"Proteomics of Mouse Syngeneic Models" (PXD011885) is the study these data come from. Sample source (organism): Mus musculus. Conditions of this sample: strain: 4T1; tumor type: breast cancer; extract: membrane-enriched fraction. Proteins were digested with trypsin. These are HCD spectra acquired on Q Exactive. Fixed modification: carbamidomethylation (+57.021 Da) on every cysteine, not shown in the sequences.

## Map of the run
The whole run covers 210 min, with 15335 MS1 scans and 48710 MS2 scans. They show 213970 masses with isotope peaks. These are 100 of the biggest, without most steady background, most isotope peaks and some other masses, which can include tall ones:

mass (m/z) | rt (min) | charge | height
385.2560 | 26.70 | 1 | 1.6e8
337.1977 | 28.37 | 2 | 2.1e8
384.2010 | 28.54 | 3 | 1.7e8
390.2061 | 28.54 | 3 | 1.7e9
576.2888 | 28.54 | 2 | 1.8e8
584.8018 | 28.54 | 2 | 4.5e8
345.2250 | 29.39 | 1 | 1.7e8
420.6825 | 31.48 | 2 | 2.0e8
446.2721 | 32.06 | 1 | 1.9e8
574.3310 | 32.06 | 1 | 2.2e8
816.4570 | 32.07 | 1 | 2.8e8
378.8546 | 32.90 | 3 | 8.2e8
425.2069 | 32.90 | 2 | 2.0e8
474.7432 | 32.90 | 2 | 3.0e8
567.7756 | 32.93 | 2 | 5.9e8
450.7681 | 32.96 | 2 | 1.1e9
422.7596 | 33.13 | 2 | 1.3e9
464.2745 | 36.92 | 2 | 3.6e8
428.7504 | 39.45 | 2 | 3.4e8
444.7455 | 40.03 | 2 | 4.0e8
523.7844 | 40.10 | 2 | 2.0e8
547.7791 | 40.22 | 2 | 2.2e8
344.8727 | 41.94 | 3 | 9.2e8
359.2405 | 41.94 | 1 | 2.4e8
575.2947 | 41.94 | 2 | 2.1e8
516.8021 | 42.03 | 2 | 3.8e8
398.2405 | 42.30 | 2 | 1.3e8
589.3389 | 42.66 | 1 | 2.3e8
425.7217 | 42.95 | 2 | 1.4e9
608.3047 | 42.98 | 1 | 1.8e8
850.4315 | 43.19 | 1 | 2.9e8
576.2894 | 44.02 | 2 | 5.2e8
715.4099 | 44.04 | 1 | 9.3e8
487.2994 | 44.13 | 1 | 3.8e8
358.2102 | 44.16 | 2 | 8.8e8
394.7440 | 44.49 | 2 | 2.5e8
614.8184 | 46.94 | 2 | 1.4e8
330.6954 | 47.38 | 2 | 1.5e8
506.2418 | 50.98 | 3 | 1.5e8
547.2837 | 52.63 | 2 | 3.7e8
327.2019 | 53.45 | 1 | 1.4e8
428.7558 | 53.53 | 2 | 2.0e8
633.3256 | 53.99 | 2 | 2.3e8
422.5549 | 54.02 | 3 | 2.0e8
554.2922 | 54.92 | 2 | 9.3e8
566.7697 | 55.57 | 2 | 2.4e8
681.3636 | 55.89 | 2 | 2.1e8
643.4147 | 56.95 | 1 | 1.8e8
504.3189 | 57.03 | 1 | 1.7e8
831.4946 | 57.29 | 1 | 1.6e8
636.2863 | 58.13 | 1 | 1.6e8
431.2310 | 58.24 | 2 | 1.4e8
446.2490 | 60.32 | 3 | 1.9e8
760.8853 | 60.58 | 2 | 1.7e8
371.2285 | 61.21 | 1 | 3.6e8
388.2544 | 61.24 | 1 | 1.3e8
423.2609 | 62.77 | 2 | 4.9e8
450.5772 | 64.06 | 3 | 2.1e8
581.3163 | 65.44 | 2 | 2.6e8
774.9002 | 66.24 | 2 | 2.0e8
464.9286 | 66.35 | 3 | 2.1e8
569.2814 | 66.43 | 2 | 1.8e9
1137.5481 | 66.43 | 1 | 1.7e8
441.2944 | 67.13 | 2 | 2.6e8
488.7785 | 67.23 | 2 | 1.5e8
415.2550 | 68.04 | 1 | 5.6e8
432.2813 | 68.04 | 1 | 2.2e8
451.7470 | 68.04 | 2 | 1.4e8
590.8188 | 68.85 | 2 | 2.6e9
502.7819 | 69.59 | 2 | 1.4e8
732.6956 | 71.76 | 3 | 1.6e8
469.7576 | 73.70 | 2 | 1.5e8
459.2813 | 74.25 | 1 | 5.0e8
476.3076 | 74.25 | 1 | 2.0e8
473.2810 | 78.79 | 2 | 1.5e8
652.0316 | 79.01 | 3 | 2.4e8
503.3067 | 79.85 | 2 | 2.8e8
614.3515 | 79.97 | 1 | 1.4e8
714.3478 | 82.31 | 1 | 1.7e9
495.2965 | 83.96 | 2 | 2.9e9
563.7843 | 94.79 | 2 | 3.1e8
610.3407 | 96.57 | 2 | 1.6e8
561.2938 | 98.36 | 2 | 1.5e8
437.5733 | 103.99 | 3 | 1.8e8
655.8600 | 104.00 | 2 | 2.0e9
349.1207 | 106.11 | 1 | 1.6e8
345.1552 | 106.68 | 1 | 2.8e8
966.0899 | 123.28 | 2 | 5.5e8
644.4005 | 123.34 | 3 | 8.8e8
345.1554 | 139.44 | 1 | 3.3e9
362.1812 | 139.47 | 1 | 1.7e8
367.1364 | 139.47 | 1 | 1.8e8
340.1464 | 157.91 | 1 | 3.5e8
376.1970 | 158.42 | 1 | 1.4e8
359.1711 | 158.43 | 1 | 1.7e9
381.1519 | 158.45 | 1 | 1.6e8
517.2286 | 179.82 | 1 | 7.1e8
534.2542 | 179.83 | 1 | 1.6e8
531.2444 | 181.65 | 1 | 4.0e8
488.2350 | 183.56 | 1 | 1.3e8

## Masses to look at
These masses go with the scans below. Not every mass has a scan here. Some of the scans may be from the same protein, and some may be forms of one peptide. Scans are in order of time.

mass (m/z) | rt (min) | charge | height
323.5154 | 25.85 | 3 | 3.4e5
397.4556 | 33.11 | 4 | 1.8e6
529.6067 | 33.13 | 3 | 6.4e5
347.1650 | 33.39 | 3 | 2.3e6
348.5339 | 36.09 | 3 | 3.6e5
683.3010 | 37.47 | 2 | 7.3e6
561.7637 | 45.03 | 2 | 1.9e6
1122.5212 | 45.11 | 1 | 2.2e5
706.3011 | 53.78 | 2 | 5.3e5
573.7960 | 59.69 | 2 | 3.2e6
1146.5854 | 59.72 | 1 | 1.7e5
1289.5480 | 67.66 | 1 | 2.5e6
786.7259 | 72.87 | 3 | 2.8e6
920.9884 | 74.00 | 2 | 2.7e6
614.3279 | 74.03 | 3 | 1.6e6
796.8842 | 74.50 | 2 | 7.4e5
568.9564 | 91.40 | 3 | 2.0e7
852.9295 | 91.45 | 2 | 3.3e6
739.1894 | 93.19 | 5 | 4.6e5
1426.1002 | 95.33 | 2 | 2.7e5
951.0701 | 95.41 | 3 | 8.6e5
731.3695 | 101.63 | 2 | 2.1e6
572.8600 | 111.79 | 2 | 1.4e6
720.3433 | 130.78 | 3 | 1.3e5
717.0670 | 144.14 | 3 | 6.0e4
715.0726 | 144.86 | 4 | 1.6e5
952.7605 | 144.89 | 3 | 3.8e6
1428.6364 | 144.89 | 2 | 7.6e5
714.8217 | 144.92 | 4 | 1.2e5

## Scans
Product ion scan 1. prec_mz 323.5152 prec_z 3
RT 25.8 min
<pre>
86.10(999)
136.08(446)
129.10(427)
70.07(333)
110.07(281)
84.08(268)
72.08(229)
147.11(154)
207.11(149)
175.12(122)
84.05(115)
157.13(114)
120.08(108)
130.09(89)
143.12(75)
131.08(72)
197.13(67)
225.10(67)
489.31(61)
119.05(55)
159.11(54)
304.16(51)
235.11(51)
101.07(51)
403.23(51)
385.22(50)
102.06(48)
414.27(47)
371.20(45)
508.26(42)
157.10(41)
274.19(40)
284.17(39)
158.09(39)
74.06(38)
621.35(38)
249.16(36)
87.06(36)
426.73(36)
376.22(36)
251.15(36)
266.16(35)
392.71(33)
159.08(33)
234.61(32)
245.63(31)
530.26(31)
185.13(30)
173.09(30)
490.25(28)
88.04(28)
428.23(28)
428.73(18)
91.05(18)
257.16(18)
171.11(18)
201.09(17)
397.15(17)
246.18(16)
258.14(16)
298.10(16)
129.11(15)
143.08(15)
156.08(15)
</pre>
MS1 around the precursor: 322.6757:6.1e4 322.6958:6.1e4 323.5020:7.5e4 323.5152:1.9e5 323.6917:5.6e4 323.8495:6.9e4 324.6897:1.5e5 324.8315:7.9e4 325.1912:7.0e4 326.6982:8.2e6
Best hit: LAYLHSHK
Estimated confidence: 0.99
Annotated peaks:
74.06,y1^2
84.08,immonium K-17
86.10,immonium L/I
110.07,immonium H
129.10,y1-18
130.09,y1-17
136.08,immonium Y
147.11,y1
157.13,a2
185.13,b2
207.11,internal AY-28
225.10,internal HS
235.11,internal AY
245.63,y4-18^2
251.15,internal LH
266.16,y2-18
284.17,y2
371.20,y3
392.71,y6^2
428.23,y7^2
490.25,y4-18
508.26,y4
621.35,y5

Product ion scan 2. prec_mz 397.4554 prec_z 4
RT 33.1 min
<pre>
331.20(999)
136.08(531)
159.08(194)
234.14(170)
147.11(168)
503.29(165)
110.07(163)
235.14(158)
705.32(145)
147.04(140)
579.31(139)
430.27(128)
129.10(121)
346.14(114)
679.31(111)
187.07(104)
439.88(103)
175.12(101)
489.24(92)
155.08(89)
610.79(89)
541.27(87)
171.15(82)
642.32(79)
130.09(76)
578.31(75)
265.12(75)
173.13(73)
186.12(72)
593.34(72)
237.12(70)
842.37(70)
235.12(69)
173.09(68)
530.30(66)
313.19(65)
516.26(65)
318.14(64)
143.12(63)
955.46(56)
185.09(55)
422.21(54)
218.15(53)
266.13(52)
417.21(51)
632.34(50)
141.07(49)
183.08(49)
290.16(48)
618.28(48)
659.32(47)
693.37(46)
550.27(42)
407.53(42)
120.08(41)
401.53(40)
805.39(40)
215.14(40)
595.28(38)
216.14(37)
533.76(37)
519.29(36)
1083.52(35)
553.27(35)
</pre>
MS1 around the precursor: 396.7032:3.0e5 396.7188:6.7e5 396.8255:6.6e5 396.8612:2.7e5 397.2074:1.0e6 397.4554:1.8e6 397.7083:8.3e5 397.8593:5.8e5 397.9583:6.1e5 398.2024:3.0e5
Best hit: VVAPHQLHSEANER
Estimated confidence: 0.90
Annotated peaks:
110.07,immonium H
171.15,a2
175.12,y1
407.53,y10^3
439.88,y11^3
489.24,y4
541.27,b10-17^2
610.79,y10^2
618.28,y5
642.32,b12^2
659.32,y11^2
705.32,y6
842.37,y7
955.46,y8
1083.52,y9

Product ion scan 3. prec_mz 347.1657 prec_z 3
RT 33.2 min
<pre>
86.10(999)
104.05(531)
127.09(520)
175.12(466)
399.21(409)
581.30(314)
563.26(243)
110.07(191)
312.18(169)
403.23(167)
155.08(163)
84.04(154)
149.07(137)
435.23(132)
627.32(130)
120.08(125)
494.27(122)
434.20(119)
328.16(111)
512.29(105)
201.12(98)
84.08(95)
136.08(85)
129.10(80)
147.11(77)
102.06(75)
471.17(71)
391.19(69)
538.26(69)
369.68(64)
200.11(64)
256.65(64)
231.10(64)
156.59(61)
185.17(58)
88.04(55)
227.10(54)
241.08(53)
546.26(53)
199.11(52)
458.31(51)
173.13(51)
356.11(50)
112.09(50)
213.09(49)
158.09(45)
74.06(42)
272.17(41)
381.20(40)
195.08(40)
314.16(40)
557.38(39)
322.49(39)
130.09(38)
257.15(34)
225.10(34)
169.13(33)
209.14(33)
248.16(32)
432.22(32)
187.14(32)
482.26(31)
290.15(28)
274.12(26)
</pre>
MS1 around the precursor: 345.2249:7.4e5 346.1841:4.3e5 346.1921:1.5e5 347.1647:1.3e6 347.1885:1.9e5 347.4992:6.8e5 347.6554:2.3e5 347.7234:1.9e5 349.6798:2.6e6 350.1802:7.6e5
Best hit: GPEEDLSHR
Estimated confidence: 0.99
Annotated peaks:
84.04,immonium E-18
86.10,immonium L/I
88.04,immonium D
102.06,immonium E
110.07,immonium H
112.09,immonium R-17
127.09,a2
155.08,b2
156.59,y2^2
158.09,y1-17
173.13,internal LS-28
175.12,y1
199.11,internal PE-28
200.11,y3^2
201.12,internal LS
225.10,internal SH
227.10,internal PE
256.65,y4^2
312.18,y2
314.16,y5^2
328.16,y8^3
369.68,y6-18^2
381.20,y3-18
399.21,y3
434.20,y7-18^2
471.17,internal PEED
512.29,y4
627.32,y5

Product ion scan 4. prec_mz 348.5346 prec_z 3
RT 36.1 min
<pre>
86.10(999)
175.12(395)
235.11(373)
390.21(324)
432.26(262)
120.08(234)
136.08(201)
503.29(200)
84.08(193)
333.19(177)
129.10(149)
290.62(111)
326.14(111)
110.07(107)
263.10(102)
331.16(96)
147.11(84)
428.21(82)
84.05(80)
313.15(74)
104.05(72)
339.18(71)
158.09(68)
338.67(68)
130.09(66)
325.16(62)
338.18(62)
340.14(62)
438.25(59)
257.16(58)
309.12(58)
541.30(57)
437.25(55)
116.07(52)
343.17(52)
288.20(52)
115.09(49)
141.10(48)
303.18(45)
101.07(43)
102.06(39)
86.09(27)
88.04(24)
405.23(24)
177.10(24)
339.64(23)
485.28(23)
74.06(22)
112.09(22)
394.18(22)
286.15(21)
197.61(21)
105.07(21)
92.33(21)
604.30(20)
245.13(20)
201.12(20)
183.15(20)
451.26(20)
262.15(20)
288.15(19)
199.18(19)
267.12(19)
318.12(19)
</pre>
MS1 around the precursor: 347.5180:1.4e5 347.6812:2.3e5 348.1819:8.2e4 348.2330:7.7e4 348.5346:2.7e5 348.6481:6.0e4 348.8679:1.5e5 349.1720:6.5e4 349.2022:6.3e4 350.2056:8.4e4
Best hit: SKDPLLSQR
Estimated confidence: 0.99
Annotated peaks:
84.05,immonium Q-17
84.08,immonium K-17
86.10,immonium L/I
88.04,immonium D
101.07,immonium Q
112.09,immonium R-17
158.09,y1-17
175.12,y1
262.15,b5-18^2
286.15,y2-17
303.18,y2
313.15,b3-18
331.16,b3
390.21,y3
428.21,b4
485.28,y4-18
503.29,y4
541.30,b5

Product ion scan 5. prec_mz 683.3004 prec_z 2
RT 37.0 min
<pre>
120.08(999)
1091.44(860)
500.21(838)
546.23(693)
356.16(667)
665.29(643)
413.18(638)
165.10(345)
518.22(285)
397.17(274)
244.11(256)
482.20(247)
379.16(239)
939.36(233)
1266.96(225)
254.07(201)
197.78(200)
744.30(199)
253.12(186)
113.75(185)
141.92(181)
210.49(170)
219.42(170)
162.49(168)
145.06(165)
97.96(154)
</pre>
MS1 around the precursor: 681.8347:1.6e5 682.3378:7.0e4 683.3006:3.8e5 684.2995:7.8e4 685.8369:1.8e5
Best hit: not identified

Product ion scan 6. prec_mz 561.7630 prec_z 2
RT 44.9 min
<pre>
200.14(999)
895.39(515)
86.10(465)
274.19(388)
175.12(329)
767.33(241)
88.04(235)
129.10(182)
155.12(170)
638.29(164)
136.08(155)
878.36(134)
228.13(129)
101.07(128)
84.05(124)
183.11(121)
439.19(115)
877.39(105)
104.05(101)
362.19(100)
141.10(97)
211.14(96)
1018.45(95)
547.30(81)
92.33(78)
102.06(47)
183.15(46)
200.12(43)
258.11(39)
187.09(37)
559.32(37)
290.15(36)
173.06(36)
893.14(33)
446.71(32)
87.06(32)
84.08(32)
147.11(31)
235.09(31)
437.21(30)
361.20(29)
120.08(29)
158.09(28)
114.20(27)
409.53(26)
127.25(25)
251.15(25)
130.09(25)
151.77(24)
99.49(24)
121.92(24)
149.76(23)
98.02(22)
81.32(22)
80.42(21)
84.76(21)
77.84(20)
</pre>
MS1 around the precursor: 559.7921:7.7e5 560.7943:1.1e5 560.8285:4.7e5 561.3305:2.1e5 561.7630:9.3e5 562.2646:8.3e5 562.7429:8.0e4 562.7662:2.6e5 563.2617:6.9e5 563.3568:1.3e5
Best hit: NIQESNFDR
Estimated confidence: 0.99
Annotated peaks:
84.05,immonium E-18
86.10,immonium L/I
87.06,a1
88.04,immonium D
101.07,immonium Q
102.06,immonium E
120.08,immonium F
158.09,y1-17
175.12,y1
200.14,a2
228.13,b2
258.11,internal QE
290.15,y2
437.21,y3
439.19,y7-18^2
638.29,y5
767.33,y6
878.36,y7-17
895.39,y7

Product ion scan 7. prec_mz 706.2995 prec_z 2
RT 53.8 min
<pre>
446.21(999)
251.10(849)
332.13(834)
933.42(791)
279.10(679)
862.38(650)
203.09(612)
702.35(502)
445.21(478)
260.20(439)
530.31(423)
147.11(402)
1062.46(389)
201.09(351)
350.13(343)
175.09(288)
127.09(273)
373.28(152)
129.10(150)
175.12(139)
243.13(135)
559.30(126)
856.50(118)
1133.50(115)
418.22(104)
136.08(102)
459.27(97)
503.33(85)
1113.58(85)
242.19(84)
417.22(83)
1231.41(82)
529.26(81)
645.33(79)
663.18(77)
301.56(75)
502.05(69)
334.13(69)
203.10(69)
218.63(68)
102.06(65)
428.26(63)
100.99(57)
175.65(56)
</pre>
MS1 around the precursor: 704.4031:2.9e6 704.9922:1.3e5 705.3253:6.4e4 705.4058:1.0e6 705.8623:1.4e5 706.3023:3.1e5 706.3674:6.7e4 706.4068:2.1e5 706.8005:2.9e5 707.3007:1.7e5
Best hit: DYAEACGDAAAAAR
Estimated confidence: 0.99
Annotated peaks:
102.06,immonium E
136.08,immonium Y
175.12,y1
201.09,internal AE
251.10,a2
279.10,b2
332.13,b3-18
350.13,b3
459.27,y5
530.31,y6
645.33,y7
702.35,y8
862.38,y9
933.42,y10
1062.46,y11
1133.50,y12

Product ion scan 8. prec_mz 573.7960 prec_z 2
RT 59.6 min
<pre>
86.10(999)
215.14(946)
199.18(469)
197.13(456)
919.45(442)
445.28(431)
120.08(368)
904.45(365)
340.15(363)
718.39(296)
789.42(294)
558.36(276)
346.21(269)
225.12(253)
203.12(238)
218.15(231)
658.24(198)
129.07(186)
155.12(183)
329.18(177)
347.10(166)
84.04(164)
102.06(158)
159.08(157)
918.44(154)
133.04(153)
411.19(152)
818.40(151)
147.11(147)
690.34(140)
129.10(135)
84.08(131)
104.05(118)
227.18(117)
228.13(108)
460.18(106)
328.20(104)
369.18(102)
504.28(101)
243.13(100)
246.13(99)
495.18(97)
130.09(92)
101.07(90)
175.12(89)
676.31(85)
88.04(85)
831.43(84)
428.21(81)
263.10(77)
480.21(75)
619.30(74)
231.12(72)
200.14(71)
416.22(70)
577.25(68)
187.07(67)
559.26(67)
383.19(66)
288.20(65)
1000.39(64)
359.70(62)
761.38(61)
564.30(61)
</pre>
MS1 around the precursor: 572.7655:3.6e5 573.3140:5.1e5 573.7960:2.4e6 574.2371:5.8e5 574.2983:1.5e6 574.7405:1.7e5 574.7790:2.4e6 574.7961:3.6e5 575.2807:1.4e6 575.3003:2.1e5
Best hit: EIDACIVQAK
Estimated confidence: 0.99
Annotated peaks:
84.04,immonium E-18
84.08,immonium K-17
86.10,immonium L/I
88.04,immonium D
101.07,immonium Q
102.06,a1
129.10,y1-18
130.09,y1-17
133.04,immonium C(cam)
147.11,y1
159.08,internal DA-28
187.07,internal DA
200.14,y2-18
215.14,a2
218.15,y2
225.12,b2-18
228.13,internal VQ
243.13,b2
328.20,y3-18
329.18,y3-17
340.15,b3-18
346.21,y3
347.10,internal DAC
359.70,y6^2
411.19,b4-18
445.28,y4
460.18,internal IDAC
558.36,y5
718.39,y6
904.45,y8

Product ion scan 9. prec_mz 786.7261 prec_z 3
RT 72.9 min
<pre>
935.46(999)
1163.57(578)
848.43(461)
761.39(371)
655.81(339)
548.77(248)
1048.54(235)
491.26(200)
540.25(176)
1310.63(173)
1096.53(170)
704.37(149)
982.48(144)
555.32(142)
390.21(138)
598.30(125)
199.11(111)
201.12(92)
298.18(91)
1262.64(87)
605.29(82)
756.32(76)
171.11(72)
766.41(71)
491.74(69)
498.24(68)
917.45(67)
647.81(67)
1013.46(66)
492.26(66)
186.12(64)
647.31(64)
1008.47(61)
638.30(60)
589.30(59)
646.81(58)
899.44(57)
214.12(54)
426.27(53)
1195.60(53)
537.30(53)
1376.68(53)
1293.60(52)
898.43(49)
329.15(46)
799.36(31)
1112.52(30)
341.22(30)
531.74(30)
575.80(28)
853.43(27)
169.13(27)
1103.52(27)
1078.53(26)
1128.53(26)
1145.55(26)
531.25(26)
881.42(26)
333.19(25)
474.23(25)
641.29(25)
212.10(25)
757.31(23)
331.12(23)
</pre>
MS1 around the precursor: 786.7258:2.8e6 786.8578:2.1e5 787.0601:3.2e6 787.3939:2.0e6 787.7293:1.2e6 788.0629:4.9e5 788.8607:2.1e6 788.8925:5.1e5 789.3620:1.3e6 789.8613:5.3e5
Best hit: TPVKEPNSENVDISSGGGVTGWK
Estimated confidence: 0.99
Annotated peaks:
171.11,a2
186.12,internal NV-28
199.11,b2
201.12,internal IS
212.10,internal PN
214.12,internal NV
298.18,b3
329.15,internal NVD
331.12,internal NSE
333.19,y2
390.21,y3
426.27,b4
474.23,y4-17
491.26,y4
491.74,b9^2
537.30,b5-18
540.25,b10-17^2
548.77,b10^2
555.32,b5
589.30,b11-18^2
598.30,b11^2
646.81,b12-18^2
647.31,b12-17^2
647.81,b12-17^2 iso1
655.81,b12^2
704.37,y7
761.39,y8
766.41,b7
848.43,y9
853.43,b8
917.45,y10-18
935.46,y10
982.48,b9
1048.54,y11
1096.53,b10
1145.55,y12-18
1163.57,y12
1195.60,b11
1262.64,y13
1293.60,b12-17
1310.63,b12
1376.68,y14

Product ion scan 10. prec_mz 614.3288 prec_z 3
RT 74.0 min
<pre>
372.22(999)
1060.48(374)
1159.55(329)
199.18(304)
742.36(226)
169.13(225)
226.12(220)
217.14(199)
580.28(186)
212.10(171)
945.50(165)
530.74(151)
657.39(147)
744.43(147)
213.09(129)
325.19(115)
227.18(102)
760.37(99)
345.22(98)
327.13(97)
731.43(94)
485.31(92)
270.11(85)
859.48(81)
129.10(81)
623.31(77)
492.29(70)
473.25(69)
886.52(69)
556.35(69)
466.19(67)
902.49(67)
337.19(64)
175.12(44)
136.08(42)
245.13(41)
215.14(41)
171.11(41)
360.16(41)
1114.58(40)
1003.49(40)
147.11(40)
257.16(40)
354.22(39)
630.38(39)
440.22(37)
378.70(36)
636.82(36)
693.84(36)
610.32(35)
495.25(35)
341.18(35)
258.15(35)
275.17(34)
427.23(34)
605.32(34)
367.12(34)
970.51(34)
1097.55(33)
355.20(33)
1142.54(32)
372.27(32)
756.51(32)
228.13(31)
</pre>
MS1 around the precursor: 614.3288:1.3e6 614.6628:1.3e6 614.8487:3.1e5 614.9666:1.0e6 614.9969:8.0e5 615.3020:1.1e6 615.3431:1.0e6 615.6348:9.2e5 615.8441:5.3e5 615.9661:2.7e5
Best hit: LLNGPDVETGTSTAIPQK
Estimated confidence: 0.99
Annotated peaks:
129.10,y1-18
147.11,y1
199.18,a2
227.18,b2
257.16,y2-18
258.15,y2-17
270.11,internal GPD
275.17,y2
354.22,y3-18
355.20,y3-17
372.22,y3
485.31,y4
556.35,y5
610.32,b6
657.39,y6
742.36,y15-17^2
744.43,y7
902.49,y9
1097.55,b11
1114.58,y11-18
Likely interfering peptide: IMDPNIVGNEHYDVAR/3 at m/z 614.97, with y1 175.12, b2 245.13, y3 345.22, b3 360.16, y5 623.31, y6 760.37, y9 1060.48, y10 1159.55

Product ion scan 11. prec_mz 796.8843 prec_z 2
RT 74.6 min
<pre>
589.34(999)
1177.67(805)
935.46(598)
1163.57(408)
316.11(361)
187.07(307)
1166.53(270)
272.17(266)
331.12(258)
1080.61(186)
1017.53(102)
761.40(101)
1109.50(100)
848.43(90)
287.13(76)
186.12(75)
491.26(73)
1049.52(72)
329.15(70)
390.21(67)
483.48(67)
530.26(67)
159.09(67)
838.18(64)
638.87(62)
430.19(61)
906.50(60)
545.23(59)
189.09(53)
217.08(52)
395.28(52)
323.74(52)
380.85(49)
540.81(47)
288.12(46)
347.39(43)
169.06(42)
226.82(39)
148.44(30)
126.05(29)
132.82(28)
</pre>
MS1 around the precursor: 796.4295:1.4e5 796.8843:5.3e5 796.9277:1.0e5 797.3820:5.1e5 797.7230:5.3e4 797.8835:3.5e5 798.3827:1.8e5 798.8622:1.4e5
Relative to scan 9, this peptide measures about 765.40 Da lighter. Shared peaks include scan 9's y3, y4, y8, y9, y10 and y12. Shifted by that mass: scan 9's b9 to 217.08 (b2 here), b10 to 331.12 (b3 here), b11 to 430.19 (b4 here), b12 to 545.23 (b5 here).
Best hit: SENVDISSGGGVTGWK
Estimated confidence: 0.99
Annotated peaks:
159.09,immonium W
189.09,a2
217.08,b2
329.15,internal NVD
331.12,b3
390.21,y3
430.19,b4
491.26,y4
545.23,b5
761.40,y8
848.43,y9
935.46,y10
1163.57,y12

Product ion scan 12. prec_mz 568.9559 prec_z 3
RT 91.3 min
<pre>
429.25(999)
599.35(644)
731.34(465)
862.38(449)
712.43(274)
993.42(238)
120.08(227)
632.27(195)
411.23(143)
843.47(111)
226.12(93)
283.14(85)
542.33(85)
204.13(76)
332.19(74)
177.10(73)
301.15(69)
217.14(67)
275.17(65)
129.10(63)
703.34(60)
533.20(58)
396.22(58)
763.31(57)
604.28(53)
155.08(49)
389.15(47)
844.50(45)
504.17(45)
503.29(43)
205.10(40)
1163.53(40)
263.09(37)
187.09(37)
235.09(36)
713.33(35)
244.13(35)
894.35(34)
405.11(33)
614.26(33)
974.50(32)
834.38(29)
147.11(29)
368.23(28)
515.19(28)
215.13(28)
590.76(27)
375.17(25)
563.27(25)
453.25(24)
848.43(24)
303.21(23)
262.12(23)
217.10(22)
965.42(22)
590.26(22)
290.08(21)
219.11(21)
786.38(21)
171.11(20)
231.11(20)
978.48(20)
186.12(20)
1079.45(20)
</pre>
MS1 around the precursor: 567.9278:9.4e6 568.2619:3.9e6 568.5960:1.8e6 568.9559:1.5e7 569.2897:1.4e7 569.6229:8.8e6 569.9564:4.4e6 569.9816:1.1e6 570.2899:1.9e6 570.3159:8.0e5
Best hit: KDCEVVMMIGLPGAGK
Estimated confidence: 0.99
Annotated peaks:
129.10,y1-18
147.11,y1
155.08,internal PG
171.11,internal IG
186.12,y2-18
204.13,y2
215.13,y5^2
226.12,b2-18
231.11,internal VM
235.09,internal MM-28
244.13,b2
263.09,internal MM
275.17,y3
283.14,internal PGAG
290.08,internal CE
332.19,y4
389.15,internal CEV
405.11,internal DCE
429.25,y5
504.17,internal DCEV
515.19,b4-18
533.20,b4
542.33,y6
599.35,y7
604.28,a5
614.26,b5-18
632.27,b5
712.43,y8
713.33,b6-18
731.34,b6
834.38,a7
843.47,y9
862.38,b7
965.42,a8
993.42,b8
1163.53,b10

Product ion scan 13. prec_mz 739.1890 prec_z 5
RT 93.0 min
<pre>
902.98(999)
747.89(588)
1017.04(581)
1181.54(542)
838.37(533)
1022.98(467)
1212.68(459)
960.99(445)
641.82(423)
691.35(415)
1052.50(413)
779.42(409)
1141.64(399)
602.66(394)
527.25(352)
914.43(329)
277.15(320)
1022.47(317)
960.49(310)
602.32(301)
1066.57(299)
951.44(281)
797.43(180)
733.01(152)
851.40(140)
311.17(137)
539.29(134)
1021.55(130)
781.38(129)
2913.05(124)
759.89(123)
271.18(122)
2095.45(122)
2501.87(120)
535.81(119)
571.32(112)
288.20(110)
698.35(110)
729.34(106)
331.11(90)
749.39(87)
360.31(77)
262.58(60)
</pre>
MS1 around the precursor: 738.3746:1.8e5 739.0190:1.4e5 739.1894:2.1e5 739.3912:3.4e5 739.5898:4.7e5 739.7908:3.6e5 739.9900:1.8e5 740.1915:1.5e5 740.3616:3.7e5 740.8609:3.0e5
Best hit: LYLVRPEQAAACSTVLDPNVLVTCNKPHQEIR
Estimated confidence: 0.90
Annotated peaks:
271.18,y2-17
277.15,b2
288.20,y2
311.17,internal PNV
535.81,b9^2
571.32,b10^2
602.32,y15^3
602.66,y15^3 iso1
641.82,y10^2
691.35,y11^2
747.89,y12^2
779.42,y6
797.43,y13^2
902.98,y15^2
960.49,y16^2
960.99,y16^2 iso1
1017.04,y17^2
1021.55,y8
1066.57,y18^2
1141.64,b10
1212.68,b11

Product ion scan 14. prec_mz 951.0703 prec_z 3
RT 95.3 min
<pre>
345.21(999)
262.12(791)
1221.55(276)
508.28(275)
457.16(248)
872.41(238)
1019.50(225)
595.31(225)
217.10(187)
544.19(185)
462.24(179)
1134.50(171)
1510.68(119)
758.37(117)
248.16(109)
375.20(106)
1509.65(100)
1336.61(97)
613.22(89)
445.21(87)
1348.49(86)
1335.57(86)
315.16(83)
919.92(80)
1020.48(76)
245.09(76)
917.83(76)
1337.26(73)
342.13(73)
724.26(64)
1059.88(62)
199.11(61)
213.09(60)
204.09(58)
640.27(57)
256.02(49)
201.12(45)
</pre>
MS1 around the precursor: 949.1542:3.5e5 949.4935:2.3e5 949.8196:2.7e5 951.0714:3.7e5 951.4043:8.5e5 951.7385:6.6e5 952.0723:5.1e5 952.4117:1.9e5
Best hit: FNISPDEDSSSYSSNSDFNYSYPTK
Estimated confidence: 0.99
Annotated peaks:
199.11,internal PT
201.12,internal IS
213.09,internal PD
245.09,b2-17
248.16,y2
262.12,b2
342.13,internal PDE
345.21,y3
375.20,b3
445.21,b4-17
457.16,internal PDED
462.24,b4
508.28,y4
544.19,internal PDEDS
595.31,y5
758.37,y6
872.41,y7
1134.50,y9
1221.55,y10
1335.57,y11
1509.65,y13

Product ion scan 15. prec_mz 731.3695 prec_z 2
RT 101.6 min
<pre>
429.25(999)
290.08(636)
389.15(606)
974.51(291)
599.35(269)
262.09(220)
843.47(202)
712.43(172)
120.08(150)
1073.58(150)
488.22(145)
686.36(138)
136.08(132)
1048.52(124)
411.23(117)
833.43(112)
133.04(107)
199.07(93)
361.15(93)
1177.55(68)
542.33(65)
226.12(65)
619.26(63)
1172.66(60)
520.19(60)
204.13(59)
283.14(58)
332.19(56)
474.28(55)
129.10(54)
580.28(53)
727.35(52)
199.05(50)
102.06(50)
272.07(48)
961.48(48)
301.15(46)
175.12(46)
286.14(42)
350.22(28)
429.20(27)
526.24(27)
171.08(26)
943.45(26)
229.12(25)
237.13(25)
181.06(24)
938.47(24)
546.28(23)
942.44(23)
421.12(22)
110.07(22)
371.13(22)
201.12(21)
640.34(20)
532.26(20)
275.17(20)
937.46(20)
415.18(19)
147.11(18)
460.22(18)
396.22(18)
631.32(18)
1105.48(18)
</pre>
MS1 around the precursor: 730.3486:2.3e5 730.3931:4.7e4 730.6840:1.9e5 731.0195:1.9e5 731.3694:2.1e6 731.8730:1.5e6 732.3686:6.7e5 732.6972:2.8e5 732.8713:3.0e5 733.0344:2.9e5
Against scan 12, this peptide measures about 243.12 Da lighter. Recurring here: scan 12's y2, y3, y4, y5, y6, y7, y8 and y9. Shifted by that mass: scan 12's b4 to 290.08 (b2 here), b5 to 389.15 (b3 here), b6 to 488.22 (b4 here), b7 to 619.26 (b5 here).
Best hit: CEVVMMIGLPGAGK
Estimated confidence: 0.99
Annotated peaks:
102.06,immonium E
129.10,y1-18
133.04,a1
147.11,y1
201.12,internal EV-28
204.13,y2
226.12,internal PGA
229.12,internal EV
262.09,a2
272.07,b2-18
275.17,y3
283.14,internal PGAG
290.08,b2
332.19,y4
361.15,a3
371.13,b3-18
389.15,b3
429.25,y5
460.22,a4
488.22,b4
542.33,y6
599.35,y7
619.26,b5
712.43,y8
843.47,y9
974.51,y10
1073.58,y11
1172.66,y12

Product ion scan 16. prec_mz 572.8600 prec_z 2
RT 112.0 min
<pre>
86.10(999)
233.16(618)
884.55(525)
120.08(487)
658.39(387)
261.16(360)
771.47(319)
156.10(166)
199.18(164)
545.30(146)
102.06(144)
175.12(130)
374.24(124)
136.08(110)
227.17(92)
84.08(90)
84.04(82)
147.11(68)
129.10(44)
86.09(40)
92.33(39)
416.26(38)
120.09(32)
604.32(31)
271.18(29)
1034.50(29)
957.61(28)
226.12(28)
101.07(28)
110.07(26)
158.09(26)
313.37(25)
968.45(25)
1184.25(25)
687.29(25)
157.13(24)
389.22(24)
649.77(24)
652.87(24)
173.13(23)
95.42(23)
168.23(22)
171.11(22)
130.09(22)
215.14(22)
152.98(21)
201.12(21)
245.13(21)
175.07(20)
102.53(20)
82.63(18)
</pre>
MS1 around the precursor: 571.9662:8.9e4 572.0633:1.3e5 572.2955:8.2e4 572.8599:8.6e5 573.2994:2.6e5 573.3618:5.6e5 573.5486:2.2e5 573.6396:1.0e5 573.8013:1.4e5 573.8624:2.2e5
Best hit: FILILEQIR
Estimated confidence: 0.99
Annotated peaks:
84.04,immonium E-18
86.10,immonium L/I
101.07,immonium Q
102.06,immonium E
120.08,immonium F
158.09,y1-17
175.12,y1
199.18,internal IL-28
227.17,internal IL
233.16,a2
261.16,b2
271.18,y2-17
374.24,b3
416.26,y3
545.30,y4
658.39,y5
771.47,y6
884.55,y7

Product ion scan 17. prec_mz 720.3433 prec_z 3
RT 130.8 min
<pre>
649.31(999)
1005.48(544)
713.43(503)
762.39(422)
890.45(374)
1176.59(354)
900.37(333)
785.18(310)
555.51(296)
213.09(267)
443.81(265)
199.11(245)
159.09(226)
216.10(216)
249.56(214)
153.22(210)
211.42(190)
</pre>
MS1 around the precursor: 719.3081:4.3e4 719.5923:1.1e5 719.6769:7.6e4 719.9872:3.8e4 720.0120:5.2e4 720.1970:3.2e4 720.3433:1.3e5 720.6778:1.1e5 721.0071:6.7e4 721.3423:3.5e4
Best hit: GATSWPEFYIDQLNSMAAR via the M+2 peak
Estimated confidence: 0.60
Annotated peaks:
159.09,immonium W
649.31,y6
762.39,y7
890.45,y8
1005.48,y9

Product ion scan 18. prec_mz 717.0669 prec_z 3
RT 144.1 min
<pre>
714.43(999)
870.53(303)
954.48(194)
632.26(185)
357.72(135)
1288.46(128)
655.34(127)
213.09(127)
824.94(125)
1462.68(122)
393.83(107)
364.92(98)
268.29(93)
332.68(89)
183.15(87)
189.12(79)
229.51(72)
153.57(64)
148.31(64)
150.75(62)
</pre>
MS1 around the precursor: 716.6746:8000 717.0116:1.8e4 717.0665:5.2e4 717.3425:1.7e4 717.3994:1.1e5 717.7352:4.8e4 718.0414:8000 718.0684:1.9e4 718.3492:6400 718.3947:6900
Best hit: LPSEDLLWPDIGVPIMVVR
Estimated confidence: 0.60
Annotated peaks:
183.15,a2
213.09,internal PD
357.72,y6^2
655.34,b6
714.43,y6
870.53,y8
954.48,b8

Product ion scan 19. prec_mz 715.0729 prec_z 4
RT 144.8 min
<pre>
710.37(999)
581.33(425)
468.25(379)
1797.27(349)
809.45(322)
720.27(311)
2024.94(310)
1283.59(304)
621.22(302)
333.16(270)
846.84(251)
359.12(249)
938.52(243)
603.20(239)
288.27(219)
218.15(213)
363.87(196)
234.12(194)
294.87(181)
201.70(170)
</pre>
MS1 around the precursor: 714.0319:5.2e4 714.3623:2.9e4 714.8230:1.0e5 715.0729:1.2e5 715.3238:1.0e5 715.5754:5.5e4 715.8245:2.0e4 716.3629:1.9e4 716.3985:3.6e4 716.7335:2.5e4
Best hit: FDENDVITCFANFETDEVELSYAK via the M+1 peak
Estimated confidence: 0.90
Annotated peaks:
218.15,y2
333.16,internal FAN
359.12,internal DEN
468.25,y4
581.33,y5
603.20,b5-18
621.22,b5
710.37,y6
720.27,b6
809.45,y7
1283.59,y11

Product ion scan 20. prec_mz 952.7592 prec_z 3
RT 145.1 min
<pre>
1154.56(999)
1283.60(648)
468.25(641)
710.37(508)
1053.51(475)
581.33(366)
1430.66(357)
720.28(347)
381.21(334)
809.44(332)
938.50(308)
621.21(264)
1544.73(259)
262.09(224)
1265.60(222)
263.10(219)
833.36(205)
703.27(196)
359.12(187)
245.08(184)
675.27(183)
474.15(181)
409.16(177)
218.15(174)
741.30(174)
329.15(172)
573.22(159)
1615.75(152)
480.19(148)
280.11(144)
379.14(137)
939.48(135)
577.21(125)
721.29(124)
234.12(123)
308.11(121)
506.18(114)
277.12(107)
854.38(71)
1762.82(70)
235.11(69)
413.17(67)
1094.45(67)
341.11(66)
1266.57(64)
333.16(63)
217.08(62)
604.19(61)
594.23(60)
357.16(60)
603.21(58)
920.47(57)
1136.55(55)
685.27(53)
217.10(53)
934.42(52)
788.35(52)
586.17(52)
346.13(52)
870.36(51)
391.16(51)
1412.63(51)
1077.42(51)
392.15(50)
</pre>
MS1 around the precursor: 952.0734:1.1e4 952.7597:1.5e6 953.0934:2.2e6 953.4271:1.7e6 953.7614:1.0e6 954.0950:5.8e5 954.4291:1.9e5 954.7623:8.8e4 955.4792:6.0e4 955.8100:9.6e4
Best hit: FDENDVITCFANFETDEVELSYAK
Estimated confidence: 0.99
Annotated peaks:
217.08,internal TD
218.15,y2
235.11,a2
245.08,internal DE
262.09,internal TC
263.10,b2
277.12,internal FE
280.11,internal CF-28
308.11,internal CF
329.15,internal NDV
333.16,internal FAN
341.11,internal DEN-18
346.13,internal ETD
359.12,internal DEN
379.14,internal CFA
381.21,y3
392.15,b3
409.16,internal TCF
468.25,y4
474.15,internal DEND
480.19,internal TCFA
506.18,b4
581.33,y5
603.21,b5-18
604.19,b5-17
621.21,b5
703.27,b6-17
710.37,y6
720.28,b6
809.44,y7
833.36,b7
920.47,y8-18
934.42,b8
938.50,y8
1053.51,y9
1077.42,b9-17
1094.45,b9
1136.55,y10-18
1154.56,y10
1265.60,y11-18
1266.57,y11-17
1283.60,y11
1430.66,y12
1544.73,y13
1615.75,y14
1762.82,y15

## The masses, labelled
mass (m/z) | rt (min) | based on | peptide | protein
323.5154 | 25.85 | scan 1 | LAYLHSHK | Iqgap1
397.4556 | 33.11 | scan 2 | VVAPHQLHSEANER | Timm29
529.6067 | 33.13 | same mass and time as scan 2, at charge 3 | VVAPHQLHSEANER | Timm29
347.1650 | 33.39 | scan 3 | GPEEDLSHR | Tmem165
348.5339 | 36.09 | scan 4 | SKDPLLSQR | Nol12
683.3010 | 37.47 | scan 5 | unknown | -
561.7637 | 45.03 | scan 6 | NIQESNFDR | Tmed5
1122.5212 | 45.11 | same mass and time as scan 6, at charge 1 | NIQESNFDR | Tmed5
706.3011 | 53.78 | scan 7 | DYAEACGDAAAAAR | Timm29
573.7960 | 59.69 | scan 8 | EIDACIVQAK | Reep4
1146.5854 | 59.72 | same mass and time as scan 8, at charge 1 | EIDACIVQAK | Reep4
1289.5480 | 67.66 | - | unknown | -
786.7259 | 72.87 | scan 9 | TPVKEPNSENVDISSGGGVTGWK | Rab10
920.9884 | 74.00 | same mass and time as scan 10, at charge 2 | LLNGPDVETGTSTAIPQK | Tmem165
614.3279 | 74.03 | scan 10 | LLNGPDVETGTSTAIPQK | Tmem165
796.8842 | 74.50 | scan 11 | SENVDISSGGGVTGWK | Rab10
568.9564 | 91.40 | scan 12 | KDCEVVMMIGLPGAGK | Hnrnpu
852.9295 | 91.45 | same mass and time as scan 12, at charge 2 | KDCEVVMMIGLPGAGK | Hnrnpu
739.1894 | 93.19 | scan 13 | LYLVRPEQAAACSTVLDPNVLVTCNKPHQEIR | Efnb1
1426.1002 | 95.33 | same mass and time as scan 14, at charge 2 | FNISPDEDSSSYSSNSDFNYSYPTK | Slc38a2
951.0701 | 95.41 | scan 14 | FNISPDEDSSSYSSNSDFNYSYPTK | Slc38a2
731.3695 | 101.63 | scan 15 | CEVVMMIGLPGAGK | Hnrnpu
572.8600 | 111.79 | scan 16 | FILILEQIR | Soat1
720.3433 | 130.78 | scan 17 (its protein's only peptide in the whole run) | GATSWPEFYIDQLNSMAAR via the M+2 peak (uncertain) | Daam1, if the peptide is right (rests on one peptide)
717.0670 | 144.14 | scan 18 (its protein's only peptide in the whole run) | LPSEDLLWPDIGVPIMVVR (uncertain) | Extl3, if the peptide is right (rests on one peptide)
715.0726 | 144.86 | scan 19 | FDENDVITCFANFETDEVELSYAK via the M+1 peak | Hnrnpu
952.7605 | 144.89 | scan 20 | FDENDVITCFANFETDEVELSYAK | Hnrnpu
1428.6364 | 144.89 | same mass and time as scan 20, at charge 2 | FDENDVITCFANFETDEVELSYAK | Hnrnpu
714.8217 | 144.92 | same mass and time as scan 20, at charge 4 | FDENDVITCFANFETDEVELSYAK | Hnrnpu

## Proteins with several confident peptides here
- Scans 2 and 7: 2 peptides of Mitochondrial import inner membrane translocase subunit Tim29 (Timm29, Q8BGX2). These scans cover residues 47-60 and 204-217 of its 266 residues.
- Scans 3 and 10: 2 peptides of Putative divalent cation/proton antiporter TMEM165 (Tmem165, P52875). These scans cover residues 34-42 and 209-226 of its 323 residues.
- Scans 9 and 11: 2 peptides of Ras-related protein Rab-10 (Rab10, P61027). These scans cover residues 174-196 of its 200 residues.
- Scans 12, 15, 19 and 20: 3 peptides of Heterogeneous nuclear ribonucleoprotein U (Hnrnpu, Q8VEK3). These scans cover residues 376-399 and 471-486 of its 800 residues.